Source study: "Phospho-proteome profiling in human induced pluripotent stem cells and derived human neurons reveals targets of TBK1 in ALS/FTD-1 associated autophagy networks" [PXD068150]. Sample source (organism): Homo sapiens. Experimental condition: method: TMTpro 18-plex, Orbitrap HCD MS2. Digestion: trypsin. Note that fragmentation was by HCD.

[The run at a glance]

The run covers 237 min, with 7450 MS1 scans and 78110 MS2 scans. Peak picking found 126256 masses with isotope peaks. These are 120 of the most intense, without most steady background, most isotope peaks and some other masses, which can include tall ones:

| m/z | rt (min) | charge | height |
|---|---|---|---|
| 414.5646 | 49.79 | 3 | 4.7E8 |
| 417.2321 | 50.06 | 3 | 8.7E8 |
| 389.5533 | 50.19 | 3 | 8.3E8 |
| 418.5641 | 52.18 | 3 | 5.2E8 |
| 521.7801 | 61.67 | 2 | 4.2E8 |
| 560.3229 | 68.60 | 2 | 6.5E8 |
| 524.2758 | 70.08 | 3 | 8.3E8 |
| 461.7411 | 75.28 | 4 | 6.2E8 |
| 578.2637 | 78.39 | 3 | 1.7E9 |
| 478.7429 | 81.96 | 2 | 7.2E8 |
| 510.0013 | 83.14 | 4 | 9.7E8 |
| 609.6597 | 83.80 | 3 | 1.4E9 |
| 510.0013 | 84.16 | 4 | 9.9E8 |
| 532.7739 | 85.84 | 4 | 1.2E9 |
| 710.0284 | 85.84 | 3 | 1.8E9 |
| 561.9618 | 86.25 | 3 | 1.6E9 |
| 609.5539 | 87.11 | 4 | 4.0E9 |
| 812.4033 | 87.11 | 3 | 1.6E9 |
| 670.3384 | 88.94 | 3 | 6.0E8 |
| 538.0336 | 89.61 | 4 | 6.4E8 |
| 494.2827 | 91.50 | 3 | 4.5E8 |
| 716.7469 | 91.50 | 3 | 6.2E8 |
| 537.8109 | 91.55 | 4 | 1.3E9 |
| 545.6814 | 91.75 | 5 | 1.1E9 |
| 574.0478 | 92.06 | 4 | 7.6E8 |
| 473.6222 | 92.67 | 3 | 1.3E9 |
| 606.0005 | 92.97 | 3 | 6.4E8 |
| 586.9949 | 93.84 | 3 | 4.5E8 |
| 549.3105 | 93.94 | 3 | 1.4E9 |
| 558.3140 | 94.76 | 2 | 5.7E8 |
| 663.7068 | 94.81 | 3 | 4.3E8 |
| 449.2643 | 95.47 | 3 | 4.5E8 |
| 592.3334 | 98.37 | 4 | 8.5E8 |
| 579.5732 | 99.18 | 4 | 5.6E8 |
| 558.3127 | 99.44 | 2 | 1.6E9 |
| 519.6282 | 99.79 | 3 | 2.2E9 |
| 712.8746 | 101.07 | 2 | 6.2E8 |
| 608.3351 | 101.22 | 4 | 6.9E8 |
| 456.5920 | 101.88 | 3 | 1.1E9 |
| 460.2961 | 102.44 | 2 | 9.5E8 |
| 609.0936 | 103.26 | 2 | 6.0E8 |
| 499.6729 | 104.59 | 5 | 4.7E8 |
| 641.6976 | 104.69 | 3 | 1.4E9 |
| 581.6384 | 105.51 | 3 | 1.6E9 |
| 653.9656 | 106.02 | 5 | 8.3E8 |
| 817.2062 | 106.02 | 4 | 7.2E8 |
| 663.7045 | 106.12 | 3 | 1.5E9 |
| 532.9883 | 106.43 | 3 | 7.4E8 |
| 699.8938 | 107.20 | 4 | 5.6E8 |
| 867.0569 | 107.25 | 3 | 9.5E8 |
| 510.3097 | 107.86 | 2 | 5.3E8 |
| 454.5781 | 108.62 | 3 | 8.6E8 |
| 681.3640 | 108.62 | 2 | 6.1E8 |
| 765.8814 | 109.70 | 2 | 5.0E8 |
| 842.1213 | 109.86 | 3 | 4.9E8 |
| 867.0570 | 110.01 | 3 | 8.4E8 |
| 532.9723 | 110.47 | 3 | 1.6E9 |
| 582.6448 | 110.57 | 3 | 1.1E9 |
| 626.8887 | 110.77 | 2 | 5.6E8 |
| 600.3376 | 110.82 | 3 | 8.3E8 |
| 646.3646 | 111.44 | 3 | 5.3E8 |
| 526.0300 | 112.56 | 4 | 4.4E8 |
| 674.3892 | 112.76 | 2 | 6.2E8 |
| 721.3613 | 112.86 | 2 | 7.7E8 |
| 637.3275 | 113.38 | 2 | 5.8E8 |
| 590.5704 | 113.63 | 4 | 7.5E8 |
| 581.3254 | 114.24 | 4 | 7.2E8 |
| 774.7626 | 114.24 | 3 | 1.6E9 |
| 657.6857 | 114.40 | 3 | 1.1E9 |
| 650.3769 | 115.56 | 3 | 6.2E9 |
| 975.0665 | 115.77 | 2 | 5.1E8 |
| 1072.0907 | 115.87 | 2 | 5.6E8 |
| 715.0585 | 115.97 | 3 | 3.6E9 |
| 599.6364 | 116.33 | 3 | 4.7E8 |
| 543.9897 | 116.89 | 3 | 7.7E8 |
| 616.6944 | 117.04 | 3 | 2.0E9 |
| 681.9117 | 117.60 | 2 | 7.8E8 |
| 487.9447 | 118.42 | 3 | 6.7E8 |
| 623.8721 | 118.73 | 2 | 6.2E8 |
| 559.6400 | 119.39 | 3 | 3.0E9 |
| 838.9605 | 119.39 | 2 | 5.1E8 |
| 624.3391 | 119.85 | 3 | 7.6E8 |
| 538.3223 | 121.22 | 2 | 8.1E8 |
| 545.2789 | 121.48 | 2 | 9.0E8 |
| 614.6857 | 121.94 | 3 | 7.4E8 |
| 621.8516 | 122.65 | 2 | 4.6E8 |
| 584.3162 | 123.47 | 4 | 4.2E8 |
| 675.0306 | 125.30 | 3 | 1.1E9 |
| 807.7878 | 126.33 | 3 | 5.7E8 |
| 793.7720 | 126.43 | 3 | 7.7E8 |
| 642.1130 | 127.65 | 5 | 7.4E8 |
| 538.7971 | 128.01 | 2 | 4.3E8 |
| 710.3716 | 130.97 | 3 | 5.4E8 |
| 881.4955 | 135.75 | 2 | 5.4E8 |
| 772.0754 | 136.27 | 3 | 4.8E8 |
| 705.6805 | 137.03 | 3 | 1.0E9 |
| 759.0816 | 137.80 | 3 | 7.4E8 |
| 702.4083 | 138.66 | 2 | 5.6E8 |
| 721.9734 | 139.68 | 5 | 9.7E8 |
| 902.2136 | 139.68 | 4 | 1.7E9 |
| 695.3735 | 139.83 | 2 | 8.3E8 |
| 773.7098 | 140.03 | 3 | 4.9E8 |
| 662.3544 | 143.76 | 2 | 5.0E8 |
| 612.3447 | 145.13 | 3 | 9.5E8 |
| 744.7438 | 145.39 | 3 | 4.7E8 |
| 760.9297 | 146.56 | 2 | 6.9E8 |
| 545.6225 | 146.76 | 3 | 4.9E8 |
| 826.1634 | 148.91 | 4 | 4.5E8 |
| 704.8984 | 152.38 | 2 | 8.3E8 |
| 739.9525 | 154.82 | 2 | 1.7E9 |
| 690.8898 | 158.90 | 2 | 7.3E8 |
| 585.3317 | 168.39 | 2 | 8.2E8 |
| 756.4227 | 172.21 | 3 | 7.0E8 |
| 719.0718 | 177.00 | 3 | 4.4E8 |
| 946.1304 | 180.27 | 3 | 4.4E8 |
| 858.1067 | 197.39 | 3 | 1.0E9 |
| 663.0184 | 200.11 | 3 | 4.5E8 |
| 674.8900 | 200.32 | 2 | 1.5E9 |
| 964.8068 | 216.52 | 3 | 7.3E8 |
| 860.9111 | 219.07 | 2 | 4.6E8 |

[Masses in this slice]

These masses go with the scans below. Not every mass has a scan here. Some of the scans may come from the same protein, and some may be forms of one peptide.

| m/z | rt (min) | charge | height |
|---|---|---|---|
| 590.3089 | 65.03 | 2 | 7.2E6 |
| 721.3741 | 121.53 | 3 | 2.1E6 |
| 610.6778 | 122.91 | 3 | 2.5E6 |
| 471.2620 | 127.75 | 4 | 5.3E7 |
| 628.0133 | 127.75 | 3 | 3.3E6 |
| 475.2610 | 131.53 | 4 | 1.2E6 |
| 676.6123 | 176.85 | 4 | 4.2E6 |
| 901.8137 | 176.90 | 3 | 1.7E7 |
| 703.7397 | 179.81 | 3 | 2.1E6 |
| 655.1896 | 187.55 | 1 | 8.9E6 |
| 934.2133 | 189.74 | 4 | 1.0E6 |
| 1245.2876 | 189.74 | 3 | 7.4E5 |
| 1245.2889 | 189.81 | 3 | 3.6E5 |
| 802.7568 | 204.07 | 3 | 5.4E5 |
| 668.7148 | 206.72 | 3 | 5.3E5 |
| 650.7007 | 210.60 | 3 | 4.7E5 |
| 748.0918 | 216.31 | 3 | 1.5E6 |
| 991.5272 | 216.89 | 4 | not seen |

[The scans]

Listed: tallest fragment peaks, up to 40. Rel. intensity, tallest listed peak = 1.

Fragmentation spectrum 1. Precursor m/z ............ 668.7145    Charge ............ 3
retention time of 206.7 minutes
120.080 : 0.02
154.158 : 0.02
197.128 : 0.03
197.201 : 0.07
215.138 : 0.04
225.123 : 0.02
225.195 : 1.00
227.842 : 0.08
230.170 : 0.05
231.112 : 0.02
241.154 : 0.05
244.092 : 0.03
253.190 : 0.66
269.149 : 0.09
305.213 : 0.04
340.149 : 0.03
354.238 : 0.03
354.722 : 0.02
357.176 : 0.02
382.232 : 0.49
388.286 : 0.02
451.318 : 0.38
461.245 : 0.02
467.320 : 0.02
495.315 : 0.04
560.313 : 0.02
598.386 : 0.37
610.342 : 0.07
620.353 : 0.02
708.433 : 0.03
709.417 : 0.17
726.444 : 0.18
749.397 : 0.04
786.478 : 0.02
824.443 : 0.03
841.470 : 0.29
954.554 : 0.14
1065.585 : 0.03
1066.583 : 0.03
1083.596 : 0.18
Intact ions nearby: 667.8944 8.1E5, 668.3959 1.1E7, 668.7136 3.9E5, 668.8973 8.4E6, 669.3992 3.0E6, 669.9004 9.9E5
Peaks accounted for:
m/z 461.245: y5
m/z 560.313: y6
m/z 786.478: y8
m/z 620.353: b3
m/z 749.397: b4
m/z 305.213: cleaved tag
Suggested sequence: (+304.21)-SLDEIEQVILVGGATR
Conf.: moderate, 70%
Competing matches: nothing close
From: Hypoxia up-regulated protein 1 (HYOU1, Q9Y4L1), if the peptide is right

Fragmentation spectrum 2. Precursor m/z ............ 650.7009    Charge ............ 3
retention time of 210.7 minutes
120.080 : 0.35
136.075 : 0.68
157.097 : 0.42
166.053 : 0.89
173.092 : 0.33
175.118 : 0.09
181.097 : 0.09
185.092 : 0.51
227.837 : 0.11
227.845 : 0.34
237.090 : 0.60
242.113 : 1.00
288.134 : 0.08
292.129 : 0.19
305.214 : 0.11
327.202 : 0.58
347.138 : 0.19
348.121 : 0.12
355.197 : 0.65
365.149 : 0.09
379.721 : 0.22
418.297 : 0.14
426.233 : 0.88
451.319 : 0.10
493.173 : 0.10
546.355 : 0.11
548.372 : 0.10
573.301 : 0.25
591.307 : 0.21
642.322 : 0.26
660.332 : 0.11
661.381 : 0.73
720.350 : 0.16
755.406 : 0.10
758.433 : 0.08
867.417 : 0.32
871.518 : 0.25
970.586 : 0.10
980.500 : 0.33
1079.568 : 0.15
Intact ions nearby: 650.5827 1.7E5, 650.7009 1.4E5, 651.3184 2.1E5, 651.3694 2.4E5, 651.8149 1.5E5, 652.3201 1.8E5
Peaks accounted for:
m/z 175.118: y1
m/z 591.307: y5
m/z 720.350: y6
m/z 867.417: y7
m/z 980.500: y8
m/z 1079.568: y9
m/z 418.297: b1
m/z 546.355: b2
m/z 661.381: b3
m/z 758.433: b4
m/z 871.518: b5
m/z 970.586: b6
m/z 573.301: y5-H2O
m/z 120.080: immonium F
m/z 305.214: cleaved tag
Suggested sequence: (+304.21)-LQDPLVLFESESLR
Conf.: very high, 99%
Competing matches: nothing close
From: BLOC-2 complex member HPS5 (HPS5, Q9UPZ3)

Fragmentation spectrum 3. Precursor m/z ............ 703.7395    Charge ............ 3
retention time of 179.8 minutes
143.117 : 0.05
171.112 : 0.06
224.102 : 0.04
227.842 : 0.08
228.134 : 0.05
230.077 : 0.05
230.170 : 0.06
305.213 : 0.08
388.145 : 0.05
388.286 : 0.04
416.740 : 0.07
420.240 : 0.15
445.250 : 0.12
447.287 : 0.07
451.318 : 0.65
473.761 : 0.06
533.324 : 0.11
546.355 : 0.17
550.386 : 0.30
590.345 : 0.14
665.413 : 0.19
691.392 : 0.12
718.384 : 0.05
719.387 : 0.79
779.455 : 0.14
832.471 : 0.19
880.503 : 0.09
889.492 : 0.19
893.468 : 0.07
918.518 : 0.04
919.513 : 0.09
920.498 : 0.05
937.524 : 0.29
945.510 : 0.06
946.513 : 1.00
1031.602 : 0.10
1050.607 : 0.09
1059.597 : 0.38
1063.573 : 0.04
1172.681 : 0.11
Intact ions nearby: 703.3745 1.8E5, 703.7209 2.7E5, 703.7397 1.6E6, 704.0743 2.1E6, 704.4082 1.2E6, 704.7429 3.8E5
Peaks accounted for:
m/z 451.318: y1
m/z 550.386: y2
m/z 665.413: y3
m/z 779.455: y4
m/z 880.503: y5
m/z 937.524: y6
m/z 1050.607: y7
m/z 420.240: b1
m/z 533.324: b2
m/z 590.345: b3
m/z 719.387: b4
m/z 832.471: b5
m/z 889.492: b6
m/z 946.513: b7
m/z 1059.597: b8
m/z 1172.681: b9
m/z 919.513: y6-H2O
m/z 920.498: y6-NH3
m/z 691.392: a4
m/z 918.518: a7
m/z 1031.602: a8
m/z 143.117: int. LG-CO
m/z 171.112: int. LG
m/z 228.134: int. IGG
m/z 230.077: int. ND
m/z 388.145: int. GTND
m/z 305.213: cleaved tag
Suggested sequence: (+304.21)-DLGEIGGIIGTNDVK(+304.21)
Conf.: very high, 99%
Competing matches: nothing close
From: Kinesin heavy chain isoform 5C (KIF5C, O60282)

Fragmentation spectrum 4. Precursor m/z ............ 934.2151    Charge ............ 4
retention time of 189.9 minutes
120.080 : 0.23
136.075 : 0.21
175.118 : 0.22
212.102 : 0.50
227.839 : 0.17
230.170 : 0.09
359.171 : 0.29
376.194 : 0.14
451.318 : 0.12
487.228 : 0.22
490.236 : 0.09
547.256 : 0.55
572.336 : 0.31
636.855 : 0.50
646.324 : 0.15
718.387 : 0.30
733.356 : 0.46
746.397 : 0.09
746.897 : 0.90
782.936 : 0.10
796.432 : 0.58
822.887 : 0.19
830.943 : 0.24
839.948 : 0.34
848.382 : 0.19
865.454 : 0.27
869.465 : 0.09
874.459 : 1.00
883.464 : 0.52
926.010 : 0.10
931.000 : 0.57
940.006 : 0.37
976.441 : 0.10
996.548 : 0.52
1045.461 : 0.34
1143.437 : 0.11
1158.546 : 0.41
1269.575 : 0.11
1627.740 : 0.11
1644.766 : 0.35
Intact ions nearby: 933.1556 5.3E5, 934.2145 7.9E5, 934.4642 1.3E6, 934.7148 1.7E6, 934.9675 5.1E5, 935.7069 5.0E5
Peaks accounted for:
m/z 175.118: y1
m/z 376.194: y3
m/z 490.236: y4
m/z 547.256: y5
m/z 646.324: y6
m/z 733.356: y7
m/z 848.382: y8
m/z 976.441: y9
m/z 1143.437: y10
m/z 572.336: b4^2
m/z 636.855: b5^2
m/z 718.387: b6^2
m/z 746.897: b7^2
m/z 796.432: b8^2
m/z 839.948: b9^2
m/z 883.464: b10^2
m/z 940.006: b11^2
m/z 996.548: b12^2
m/z 359.171: y3-NH3
m/z 1045.461: y10-H3PO4
m/z 1158.546: y11-H3PO4
m/z 1644.766: y15-H3PO4
m/z 822.887: y15-H3PO4^2
m/z 830.943: b9-H2O^2
m/z 874.459: b10-H2O^2
m/z 931.000: b11-H2O^2
m/z 212.102: int. PN
m/z 487.228: int. PNFQ
m/z 120.080: immonium F
m/z 136.075: immonium Y
Suggested sequence: (+304.21)-K(+304.21)YQDEYGVSSIIPNFQIS(+79.97)QDSVGNSNR
Conf.: very high, 99%
Competing matches: nothing close
From: E3 ubiquitin-protein ligase RNF138 (RNF138, Q8WVD3)

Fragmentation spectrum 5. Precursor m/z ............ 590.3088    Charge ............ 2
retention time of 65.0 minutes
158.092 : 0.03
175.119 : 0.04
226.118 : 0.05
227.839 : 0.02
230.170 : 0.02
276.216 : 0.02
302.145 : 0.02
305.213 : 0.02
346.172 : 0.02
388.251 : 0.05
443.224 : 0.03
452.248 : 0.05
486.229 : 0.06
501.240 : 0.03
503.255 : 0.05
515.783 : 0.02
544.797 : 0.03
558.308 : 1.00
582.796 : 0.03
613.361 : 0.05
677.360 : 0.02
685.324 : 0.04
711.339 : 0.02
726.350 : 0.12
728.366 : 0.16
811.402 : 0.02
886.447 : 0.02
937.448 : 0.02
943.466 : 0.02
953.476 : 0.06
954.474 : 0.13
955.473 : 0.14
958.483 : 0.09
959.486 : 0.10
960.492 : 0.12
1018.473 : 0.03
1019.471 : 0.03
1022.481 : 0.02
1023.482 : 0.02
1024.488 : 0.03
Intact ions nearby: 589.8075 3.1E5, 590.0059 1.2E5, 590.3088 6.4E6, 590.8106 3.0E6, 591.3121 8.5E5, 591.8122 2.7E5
Peaks accounted for:
m/z 175.119: y1
m/z 503.255: y5
m/z 728.366: y7
m/z 452.248: b1
m/z 677.360: b3
m/z 158.092: y1-NH3
m/z 302.145: y3-NH3
m/z 486.229: y5-NH3
m/z 711.339: y7-NH3
m/z 613.361: b3-CH4SO
m/z 558.308: precursor-CH4SO^2
m/z 305.213: cleaved tag
Suggested sequence: (+304.21)-M(+15.99)PQPSSGR
Conf.: high, 90%
Competing matches: nothing close
From: Isoform 2 of NADH dehydrogenase [ubiquinone] flavoprotein 3, mitochondrial (NDUFV3, P56181-2) (or a close relative)

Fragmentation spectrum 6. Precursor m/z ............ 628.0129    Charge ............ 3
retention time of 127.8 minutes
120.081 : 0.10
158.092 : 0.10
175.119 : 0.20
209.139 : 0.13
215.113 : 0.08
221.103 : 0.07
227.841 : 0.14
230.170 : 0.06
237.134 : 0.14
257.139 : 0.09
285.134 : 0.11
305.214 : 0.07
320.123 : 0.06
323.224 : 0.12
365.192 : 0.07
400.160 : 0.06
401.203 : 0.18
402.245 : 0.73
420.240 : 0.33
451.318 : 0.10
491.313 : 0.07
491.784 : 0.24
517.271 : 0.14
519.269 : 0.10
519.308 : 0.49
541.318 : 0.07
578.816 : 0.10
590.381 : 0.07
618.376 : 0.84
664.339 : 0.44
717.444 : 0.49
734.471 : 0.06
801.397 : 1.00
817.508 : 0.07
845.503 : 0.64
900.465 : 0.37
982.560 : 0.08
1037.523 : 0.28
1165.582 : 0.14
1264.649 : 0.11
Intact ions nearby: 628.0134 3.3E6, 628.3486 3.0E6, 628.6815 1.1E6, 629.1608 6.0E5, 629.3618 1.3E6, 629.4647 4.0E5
Peaks accounted for:
m/z 175.119: y1
m/z 402.245: y4
m/z 517.271: y5
m/z 664.339: y6
m/z 801.397: y7
m/z 401.203: y7^2
m/z 900.465: y8
m/z 1037.523: y9
m/z 519.269: y9^2
m/z 1165.582: y10
m/z 1264.649: y11
m/z 420.240: b1
m/z 519.308: b2
m/z 618.376: b3
m/z 717.444: b4
m/z 845.503: b5
m/z 982.560: b6
m/z 491.784: b6^2
m/z 541.318: b7^2
m/z 158.092: y1-NH3
m/z 215.113: y2-NH3
m/z 491.313: a2
m/z 590.381: a3
m/z 817.508: a5
m/z 209.139: int. HV-CO
m/z 237.134: int. HV
m/z 257.139: int. HF-CO
m/z 285.134: int. HF
m/z 320.123: int. FDG
m/z 365.192: int. VQH
m/z 400.160: int. HFD
m/z 120.081: immonium F
m/z 305.214: cleaved tag
Suggested sequence: (+304.21)-DVVVQHVHFDGLGR
Conf.: very high, 99%
Competing matches: nothing close
From: Sorting and assembly machinery component 50 homolog (SAMM50, Q9Y512)

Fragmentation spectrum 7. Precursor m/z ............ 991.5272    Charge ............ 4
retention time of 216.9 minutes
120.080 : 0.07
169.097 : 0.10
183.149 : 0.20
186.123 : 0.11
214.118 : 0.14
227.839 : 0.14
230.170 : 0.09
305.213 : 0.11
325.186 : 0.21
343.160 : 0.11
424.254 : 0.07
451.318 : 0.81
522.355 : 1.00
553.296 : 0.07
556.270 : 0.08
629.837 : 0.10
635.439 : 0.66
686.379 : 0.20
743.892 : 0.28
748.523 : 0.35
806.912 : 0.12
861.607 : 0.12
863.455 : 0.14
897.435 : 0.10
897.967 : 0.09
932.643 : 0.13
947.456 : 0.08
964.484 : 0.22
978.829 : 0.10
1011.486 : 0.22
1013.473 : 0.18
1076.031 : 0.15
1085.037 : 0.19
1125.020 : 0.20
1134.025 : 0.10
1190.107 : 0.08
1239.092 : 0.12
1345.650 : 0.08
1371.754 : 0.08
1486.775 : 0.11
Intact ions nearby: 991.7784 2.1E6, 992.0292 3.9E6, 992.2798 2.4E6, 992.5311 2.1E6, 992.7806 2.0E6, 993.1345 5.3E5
Peaks accounted for:
m/z 451.318: y1
m/z 522.355: y2
m/z 635.439: y3
m/z 748.523: y4
m/z 861.607: y5
m/z 932.643: y6
m/z 629.837: b9^2
m/z 1371.754: b10
m/z 686.379: b10^2
m/z 806.912: b13-NH3^2
m/z 863.455: b14-NH3^2
m/z 964.484: b16-NH3^2
m/z 1125.020: b19-NH3^2
m/z 169.097: int. PA
m/z 186.123: int. NV-CO
m/z 214.118: int. NV
m/z 325.186: int. PIN
m/z 343.160: int. NVE
m/z 424.254: int. PINV
m/z 553.296: int. PINVE
m/z 305.213: cleaved tag
Suggested sequence: (+304.21)-STRPAPQESLNGSLSDGPS(+79.97)PINVENVALLLAK(+304.21)
Conf.: low, 60%
Competing matches: (+304.21)-STRPAPQESLNGSLS(+79.97)DGPSPINVENVALLLAK(+304.21) [very low, 15%]; (+304.21)-STRPAPQESLNGS(+79.97)LSDGPSPINVENVALLLAK(+304.21) [very low, 15%]
Same sequence; the site is what is uncertain.
From: BLOC-2 complex member HPS5 (HPS5, Q9UPZ3)

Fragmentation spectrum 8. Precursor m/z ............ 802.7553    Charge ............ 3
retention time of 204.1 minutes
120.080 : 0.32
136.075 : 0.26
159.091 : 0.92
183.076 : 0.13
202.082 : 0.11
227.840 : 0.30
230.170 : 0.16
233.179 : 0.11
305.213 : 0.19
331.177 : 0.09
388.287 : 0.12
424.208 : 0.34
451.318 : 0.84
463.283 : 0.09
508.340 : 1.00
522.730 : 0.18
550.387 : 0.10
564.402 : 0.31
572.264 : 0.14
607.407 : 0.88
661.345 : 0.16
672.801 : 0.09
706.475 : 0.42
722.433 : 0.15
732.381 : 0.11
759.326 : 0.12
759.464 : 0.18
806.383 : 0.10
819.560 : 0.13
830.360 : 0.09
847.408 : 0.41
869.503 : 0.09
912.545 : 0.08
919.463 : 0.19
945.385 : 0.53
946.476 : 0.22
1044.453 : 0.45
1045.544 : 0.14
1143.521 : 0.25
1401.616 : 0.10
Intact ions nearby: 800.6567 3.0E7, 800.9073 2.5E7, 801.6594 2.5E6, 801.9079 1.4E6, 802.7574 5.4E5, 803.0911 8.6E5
Peaks accounted for:
m/z 451.318: y1
m/z 508.340: y2
m/z 607.407: y3
m/z 706.475: y4
m/z 819.560: y5
m/z 463.283: b2
m/z 759.326: b4
m/z 830.360: b5
m/z 945.385: b6
m/z 1044.453: b7
m/z 1143.521: b8
m/z 1401.616: b11
m/z 722.433: y11-H2O^2
m/z 661.345: b4-H3PO4
m/z 732.381: b5-H3PO4
m/z 847.408: b6-H3PO4
m/z 946.476: b7-H3PO4
m/z 1045.544: b8-H3PO4
m/z 202.082: int. NS
m/z 159.091: immonium W
m/z 305.213: cleaved tag
Suggested sequence: (+304.21)-SAT(+79.97)DADVVNSGWLVVGK(+304.21)
Conf.: high, 85%
Competing matches: (+304.21)-S(+79.97)ATDADVVNSGWLVVGK(+304.21) [very low, 15%]
Same sequence; the site is what is uncertain.
From: Golgi-specific brefeldin A-resistance guanine nucleotide exchange factor 1 (GBF1, Q92538)

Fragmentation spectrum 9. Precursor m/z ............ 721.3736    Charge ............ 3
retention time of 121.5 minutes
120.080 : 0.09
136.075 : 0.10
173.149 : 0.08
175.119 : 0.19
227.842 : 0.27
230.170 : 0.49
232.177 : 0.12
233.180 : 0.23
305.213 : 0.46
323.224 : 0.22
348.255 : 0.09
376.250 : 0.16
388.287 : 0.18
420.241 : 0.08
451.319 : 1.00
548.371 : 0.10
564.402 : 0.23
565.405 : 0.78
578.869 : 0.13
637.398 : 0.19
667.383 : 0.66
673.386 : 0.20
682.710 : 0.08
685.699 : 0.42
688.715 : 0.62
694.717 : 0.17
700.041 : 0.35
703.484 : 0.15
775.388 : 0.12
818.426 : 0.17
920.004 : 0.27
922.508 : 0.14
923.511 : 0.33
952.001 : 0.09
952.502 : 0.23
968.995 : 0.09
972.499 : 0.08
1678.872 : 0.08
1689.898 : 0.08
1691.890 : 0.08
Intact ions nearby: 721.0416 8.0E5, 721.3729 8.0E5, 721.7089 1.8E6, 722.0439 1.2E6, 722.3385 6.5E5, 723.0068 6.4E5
Peaks accounted for:
m/z 451.319: y1
m/z 637.398: y2
m/z 578.869: y4^2
m/z 376.250: b1
m/z 348.255: a1
m/z 688.715: precursor-H3PO4^3
m/z 700.041: precursor-CH4SO^3
m/z 305.213: cleaved tag
Suggested sequence: (+304.21)-AGGM(+15.99)S(+79.97)DSSK(+304.21)WK(+304.21)
Conf.: moderate, 65%
Competing matches: (+304.21)-AGGM(+15.99)SDS(+79.97)SK(+304.21)WK(+304.21) [very low, 25%]
Same sequence; the site is what is uncertain.
From: Golgi-specific brefeldin A-resistance guanine nucleotide exchange factor 1 (GBF1, Q92538)

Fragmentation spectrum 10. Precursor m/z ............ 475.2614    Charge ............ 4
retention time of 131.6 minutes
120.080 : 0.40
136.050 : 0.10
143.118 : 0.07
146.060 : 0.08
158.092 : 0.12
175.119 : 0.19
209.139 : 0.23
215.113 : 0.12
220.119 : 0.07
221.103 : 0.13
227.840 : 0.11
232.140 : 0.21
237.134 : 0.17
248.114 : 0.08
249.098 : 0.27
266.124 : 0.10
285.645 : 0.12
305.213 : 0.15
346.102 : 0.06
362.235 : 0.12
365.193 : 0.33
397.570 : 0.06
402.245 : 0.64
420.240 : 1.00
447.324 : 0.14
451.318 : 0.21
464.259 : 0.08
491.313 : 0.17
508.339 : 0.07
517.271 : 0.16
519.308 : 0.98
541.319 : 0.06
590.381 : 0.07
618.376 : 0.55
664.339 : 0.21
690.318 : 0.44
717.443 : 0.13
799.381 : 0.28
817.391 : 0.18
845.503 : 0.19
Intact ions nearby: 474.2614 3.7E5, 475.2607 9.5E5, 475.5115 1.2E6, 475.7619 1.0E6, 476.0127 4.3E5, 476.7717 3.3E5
Against scan 6, this peptide measures about 16.00 Da heavier. Shared peaks include scan 6's b3, b4, b5, b7^2, y1, y4, y5 and y6. Moved by the same mass: that scan's y7 to 817.391.
Peaks accounted for:
m/z 175.119: y1
m/z 232.140: y2
m/z 402.245: y4
m/z 517.271: y5
m/z 664.339: y6
m/z 817.391: y7
m/z 420.240: b1
m/z 519.308: b2
m/z 618.376: b3
m/z 717.443: b4
m/z 845.503: b5
m/z 541.319: b7^2
m/z 158.092: y1-NH3
m/z 215.113: y2-NH3
m/z 799.381: y7-H2O
m/z 491.313: a2
m/z 590.381: a3
m/z 209.139: int. HV-CO
m/z 237.134: int. HV
m/z 266.124: int. QH
m/z 365.193: int. VQH
m/z 464.259: int. VVQH
m/z 120.080: immonium F
m/z 305.213: cleaved tag
Suggested sequence: (+304.21)-DVVVQHVH(+15.99)FDGLGR
Conf.: high, 90%
Competing matches: nothing close
From: Sorting and assembly machinery component 50 homolog (SAMM50, Q9Y512)

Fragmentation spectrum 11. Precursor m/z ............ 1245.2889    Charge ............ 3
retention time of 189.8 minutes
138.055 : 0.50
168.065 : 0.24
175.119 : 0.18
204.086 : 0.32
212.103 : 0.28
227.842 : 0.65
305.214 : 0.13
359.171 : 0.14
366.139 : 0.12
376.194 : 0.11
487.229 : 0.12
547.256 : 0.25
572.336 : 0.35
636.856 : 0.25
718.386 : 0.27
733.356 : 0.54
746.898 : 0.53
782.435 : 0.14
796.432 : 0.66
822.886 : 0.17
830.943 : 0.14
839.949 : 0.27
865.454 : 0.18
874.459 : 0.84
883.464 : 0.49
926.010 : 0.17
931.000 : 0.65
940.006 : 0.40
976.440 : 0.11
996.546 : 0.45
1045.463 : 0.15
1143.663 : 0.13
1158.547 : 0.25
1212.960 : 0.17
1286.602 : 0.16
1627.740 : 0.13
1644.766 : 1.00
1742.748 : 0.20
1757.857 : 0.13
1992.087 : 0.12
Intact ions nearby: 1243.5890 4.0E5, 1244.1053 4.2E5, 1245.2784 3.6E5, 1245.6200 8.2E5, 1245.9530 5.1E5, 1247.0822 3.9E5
The same neutral mass as scan 4, in a different charge state and at about the same time. Recurring here: that scan's b10^2, b11^2, b12^2, y1, y3, y5, y7 and y9.
Peaks accounted for:
m/z 175.119: y1
m/z 376.194: y3
m/z 547.256: y5
m/z 733.356: y7
m/z 976.440: y9
m/z 1742.748: y15
m/z 1143.663: b4
m/z 572.336: b4^2
m/z 636.856: b5^2
m/z 718.386: b6^2
m/z 746.898: b7^2
m/z 796.432: b8^2
m/z 839.949: b9^2
m/z 883.464: b10^2
m/z 940.006: b11^2
m/z 1992.087: b12
m/z 996.546: b12^2
m/z 359.171: y3-NH3
m/z 1045.463: y10-H3PO4
m/z 1158.547: y11-H3PO4
m/z 1286.602: y12-H3PO4
m/z 1644.766: y15-H3PO4
m/z 822.886: y15-H3PO4^2
m/z 1757.857: y16-H3PO4
m/z 830.943: b9-H2O^2
m/z 874.459: b10-H2O^2
m/z 931.000: b11-H2O^2
m/z 212.103: int. PN
m/z 487.229: int. PNFQ
m/z 305.214: cleaved tag
Suggested sequence: (+304.21)-K(+304.21)YQDEYGVSSIIPNFQIS(+79.97)QDSVGNSNR
Conf.: very high, 99%
Competing matches: nothing close
From: E3 ubiquitin-protein ligase RNF138 (RNF138, Q8WVD3)

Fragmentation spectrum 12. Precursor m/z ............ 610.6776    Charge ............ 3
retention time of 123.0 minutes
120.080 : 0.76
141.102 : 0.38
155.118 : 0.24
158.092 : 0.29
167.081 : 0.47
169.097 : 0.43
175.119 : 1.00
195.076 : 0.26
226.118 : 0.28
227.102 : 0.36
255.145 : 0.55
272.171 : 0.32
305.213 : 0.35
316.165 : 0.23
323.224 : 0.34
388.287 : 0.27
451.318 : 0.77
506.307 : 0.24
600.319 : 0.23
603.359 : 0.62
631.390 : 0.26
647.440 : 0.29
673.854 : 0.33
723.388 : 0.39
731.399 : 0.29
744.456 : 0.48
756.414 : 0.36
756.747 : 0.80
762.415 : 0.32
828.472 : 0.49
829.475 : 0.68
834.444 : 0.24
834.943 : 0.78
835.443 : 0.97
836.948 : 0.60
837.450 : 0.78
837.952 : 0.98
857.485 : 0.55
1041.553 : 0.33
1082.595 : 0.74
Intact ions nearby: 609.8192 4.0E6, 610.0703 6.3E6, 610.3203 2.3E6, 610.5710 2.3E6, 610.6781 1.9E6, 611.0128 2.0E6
Peaks accounted for:
m/z 175.119: y1
m/z 272.171: y2
m/z 631.390: y5
m/z 857.485: y7
m/z 1082.595: y9
m/z 600.319: b8^2
m/z 673.854: b9^2
m/z 723.388: b10^2
m/z 158.092: y1-NH3
m/z 255.145: y2-NH3
m/z 731.399: b4-NH3
m/z 120.080: immonium F
m/z 305.213: cleaved tag
Suggested sequence: (+304.21)-ESARPQPEFVLPR
Conf.: very high, 99%
Competing matches: nothing close
From: Caytaxin (ATCAY, Q86WG3)

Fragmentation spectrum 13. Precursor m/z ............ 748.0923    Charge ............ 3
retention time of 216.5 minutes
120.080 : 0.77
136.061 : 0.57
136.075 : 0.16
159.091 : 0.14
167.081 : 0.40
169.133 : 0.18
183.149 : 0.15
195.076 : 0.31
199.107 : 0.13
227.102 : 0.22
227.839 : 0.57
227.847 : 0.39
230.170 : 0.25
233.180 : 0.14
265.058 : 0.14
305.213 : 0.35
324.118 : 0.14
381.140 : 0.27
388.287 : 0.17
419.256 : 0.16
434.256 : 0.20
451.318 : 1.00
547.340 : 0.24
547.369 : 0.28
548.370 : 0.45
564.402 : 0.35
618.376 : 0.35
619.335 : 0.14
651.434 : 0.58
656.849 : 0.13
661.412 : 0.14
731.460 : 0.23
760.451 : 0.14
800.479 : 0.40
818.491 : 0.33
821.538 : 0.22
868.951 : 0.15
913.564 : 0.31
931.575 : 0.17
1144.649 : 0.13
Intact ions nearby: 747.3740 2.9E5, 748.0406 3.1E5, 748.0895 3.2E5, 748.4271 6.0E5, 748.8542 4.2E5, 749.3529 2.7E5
Peaks accounted for:
m/z 451.318: y1
m/z 564.402: y2
m/z 651.434: y3
m/z 821.538: y5
m/z 434.256: b1
m/z 547.340: b2
m/z 618.376: b3
m/z 731.460: b4
m/z 818.491: b5
m/z 931.575: b6
m/z 800.479: b5-H2O
m/z 913.564: b6-H2O
m/z 199.107: int. PE-CO
m/z 227.102: int. PE
m/z 265.058: int. PS(+79.97)
m/z 305.213: cleaved tag
Suggested sequence: (+304.21)-EIALSLPS(+79.97)PEGLSLK(+304.21)
Conf.: very high, 99%
Competing matches: nothing close
From: Peroxisome proliferator-activated receptor gamma coactivator 1-beta (PPARGC1B, Q86YN6)

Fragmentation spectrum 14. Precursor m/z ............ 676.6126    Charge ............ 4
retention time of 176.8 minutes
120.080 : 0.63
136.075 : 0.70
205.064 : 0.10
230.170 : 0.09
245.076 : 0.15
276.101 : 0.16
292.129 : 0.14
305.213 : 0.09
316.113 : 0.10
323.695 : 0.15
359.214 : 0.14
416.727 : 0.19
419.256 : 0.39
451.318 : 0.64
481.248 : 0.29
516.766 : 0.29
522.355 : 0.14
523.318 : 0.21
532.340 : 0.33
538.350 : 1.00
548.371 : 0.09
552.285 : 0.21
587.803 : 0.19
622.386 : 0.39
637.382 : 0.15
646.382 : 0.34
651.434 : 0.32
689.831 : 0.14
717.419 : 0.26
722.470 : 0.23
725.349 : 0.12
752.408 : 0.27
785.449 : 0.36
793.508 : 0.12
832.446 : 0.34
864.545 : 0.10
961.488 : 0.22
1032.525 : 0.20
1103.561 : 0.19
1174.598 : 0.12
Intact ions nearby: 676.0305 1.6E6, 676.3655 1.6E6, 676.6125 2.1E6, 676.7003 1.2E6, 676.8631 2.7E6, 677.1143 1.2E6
Peaks accounted for:
m/z 451.318: y1
m/z 538.350: y2
m/z 651.434: y3
m/z 722.470: y4
m/z 793.508: y5
m/z 864.545: y6
m/z 419.256: b1
m/z 532.340: b2
m/z 646.382: b3
m/z 717.419: b4
m/z 832.446: b5
m/z 961.488: b6
m/z 1032.525: b7
m/z 1103.561: b8
m/z 1174.598: b9
m/z 205.064: int. M(+15.99)G
m/z 245.076: int. DE
m/z 276.101: int. AM(+15.99)G
m/z 292.129: int. YQ
m/z 316.113: int. ADE
m/z 136.075: immonium Y
m/z 305.213: cleaved tag
Suggested sequence: (+304.21)-NINADEAAAM(+15.99)GAVYQAAALSK(+304.21)
Conf.: very high, 99%
Competing matches: nothing close
From: Hypoxia up-regulated protein 1 (HYOU1, Q9Y4L1)

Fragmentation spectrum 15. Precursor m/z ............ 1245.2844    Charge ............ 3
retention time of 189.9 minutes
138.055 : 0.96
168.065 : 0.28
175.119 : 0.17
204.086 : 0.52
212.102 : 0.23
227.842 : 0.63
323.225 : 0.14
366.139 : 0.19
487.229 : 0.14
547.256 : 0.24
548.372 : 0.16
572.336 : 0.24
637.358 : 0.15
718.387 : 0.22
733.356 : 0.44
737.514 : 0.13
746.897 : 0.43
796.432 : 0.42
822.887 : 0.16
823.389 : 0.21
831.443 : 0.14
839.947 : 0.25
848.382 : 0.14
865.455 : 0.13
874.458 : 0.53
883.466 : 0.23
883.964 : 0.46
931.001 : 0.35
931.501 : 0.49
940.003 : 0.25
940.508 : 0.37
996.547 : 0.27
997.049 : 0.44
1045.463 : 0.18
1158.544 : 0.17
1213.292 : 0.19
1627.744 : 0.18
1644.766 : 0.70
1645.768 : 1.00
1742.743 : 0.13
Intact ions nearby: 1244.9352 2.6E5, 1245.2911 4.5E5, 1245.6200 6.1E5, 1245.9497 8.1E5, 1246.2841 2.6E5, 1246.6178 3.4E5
Same neutral mass as scan 4, in a different charge state and at about the same time. Recurring here: scan 4's b9^2, b10^2, b11^2, b12^2, y1, y5, y7 and y8.
Peaks accounted for:
m/z 175.119: y1
m/z 547.256: y5
m/z 733.356: y7
m/z 848.382: y8
m/z 1742.743: y15
m/z 737.514: b1
m/z 572.336: b4^2
m/z 718.387: b6^2
m/z 746.897: b7^2
m/z 796.432: b8^2
m/z 839.947: b9^2
m/z 883.466: b10^2
m/z 940.003: b11^2
m/z 996.547: b12^2
m/z 1045.463: y10-H3PO4
m/z 1158.544: y11-H3PO4
m/z 1644.766: y15-H3PO4
m/z 822.887: y15-H3PO4^2
m/z 874.458: b10-H2O^2
m/z 931.001: b11-H2O^2
m/z 212.102: int. PN
m/z 487.229: int. PNFQ
m/z 823.389: y15-H3PO4^2 13C
m/z 883.964: b10^2 13C
m/z 931.501: b11-H2O^2 13C
m/z 940.508: b11^2 13C
m/z 997.049: b12^2 13C
m/z 1645.768: y15-H3PO4 13C
Suggested sequence: (+304.21)-K(+304.21)YQDEYGVSSIIPNFQIS(+79.97)QDSVGNSNR
Conf.: very high, 99%
Competing matches: nothing close
From: E3 ubiquitin-protein ligase RNF138 (RNF138, Q8WVD3)

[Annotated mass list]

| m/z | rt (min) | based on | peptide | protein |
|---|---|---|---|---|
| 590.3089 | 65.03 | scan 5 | (+304.21)-M(+15.99)PQPSSGR | NDUFV3 (or a close relative) |
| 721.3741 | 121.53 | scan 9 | (+304.21)-AGGM(+15.99)S(+79.97)DSSK(+304.21)WK(+304.21) (site uncertain) | GBF1 |
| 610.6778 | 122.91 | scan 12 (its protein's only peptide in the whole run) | (+304.21)-ESARPQPEFVLPR | ATCAY (rests on one peptide) |
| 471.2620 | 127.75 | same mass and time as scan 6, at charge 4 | (+304.21)-DVVVQHVHFDGLGR | SAMM50 |
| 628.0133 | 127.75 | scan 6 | (+304.21)-DVVVQHVHFDGLGR | SAMM50 |
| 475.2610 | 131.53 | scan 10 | (+304.21)-DVVVQHVH(+15.99)FDGLGR | SAMM50 |
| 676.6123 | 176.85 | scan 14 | (+304.21)-NINADEAAAM(+15.99)GAVYQAAALSK(+304.21) | HYOU1 |
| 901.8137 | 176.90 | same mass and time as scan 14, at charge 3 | (+304.21)-NINADEAAAM(+15.99)GAVYQAAALSK(+304.21) | HYOU1 |
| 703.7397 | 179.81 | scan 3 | (+304.21)-DLGEIGGIIGTNDVK(+304.21) | KIF5C |
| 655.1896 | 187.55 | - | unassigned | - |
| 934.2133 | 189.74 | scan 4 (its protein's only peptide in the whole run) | (+304.21)-K(+304.21)YQDEYGVSSIIPNFQIS(+79.97)QDSVGNSNR | RNF138 (rests on one peptide) |
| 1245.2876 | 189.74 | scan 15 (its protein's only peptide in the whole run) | (+304.21)-K(+304.21)YQDEYGVSSIIPNFQIS(+79.97)QDSVGNSNR | RNF138 (rests on one peptide) |
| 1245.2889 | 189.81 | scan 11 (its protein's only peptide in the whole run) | (+304.21)-K(+304.21)YQDEYGVSSIIPNFQIS(+79.97)QDSVGNSNR | RNF138 (rests on one peptide) |
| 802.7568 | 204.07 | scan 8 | (+304.21)-SAT(+79.97)DADVVNSGWLVVGK(+304.21) (site uncertain) | GBF1 |
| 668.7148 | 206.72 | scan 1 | (+304.21)-SLDEIEQVILVGGATR (uncertain) | HYOU1, if the peptide is right |
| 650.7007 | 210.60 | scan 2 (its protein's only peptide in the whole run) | (+304.21)-LQDPLVLFESESLR | HPS5 (rests on one peptide) |
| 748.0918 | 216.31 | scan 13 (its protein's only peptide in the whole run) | (+304.21)-EIALSLPS(+79.97)PEGLSLK(+304.21) | PPARGC1B (rests on one peptide) |
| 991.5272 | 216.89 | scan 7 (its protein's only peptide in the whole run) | (+304.21)-STRPAPQESLNGSLSDGPS(+79.97)PINVENVALLLAK(+304.21) (site uncertain) | HPS5 (rests on one peptide) |

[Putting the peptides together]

- Scans 2 and 7: 2 peptides of BLOC-2 complex member HPS5 (HPS5, Q9UPZ3). These scans cover residues 624-637 and 1040-1071 of its 1129 residues.
- Scans 8 and 9: 2 peptides of Golgi-specific brefeldin A-resistance guanine nucleotide exchange factor 1 (GBF1, Q92538). These scans cover residues 218-228 and 1336-1352 of its 1860 residues.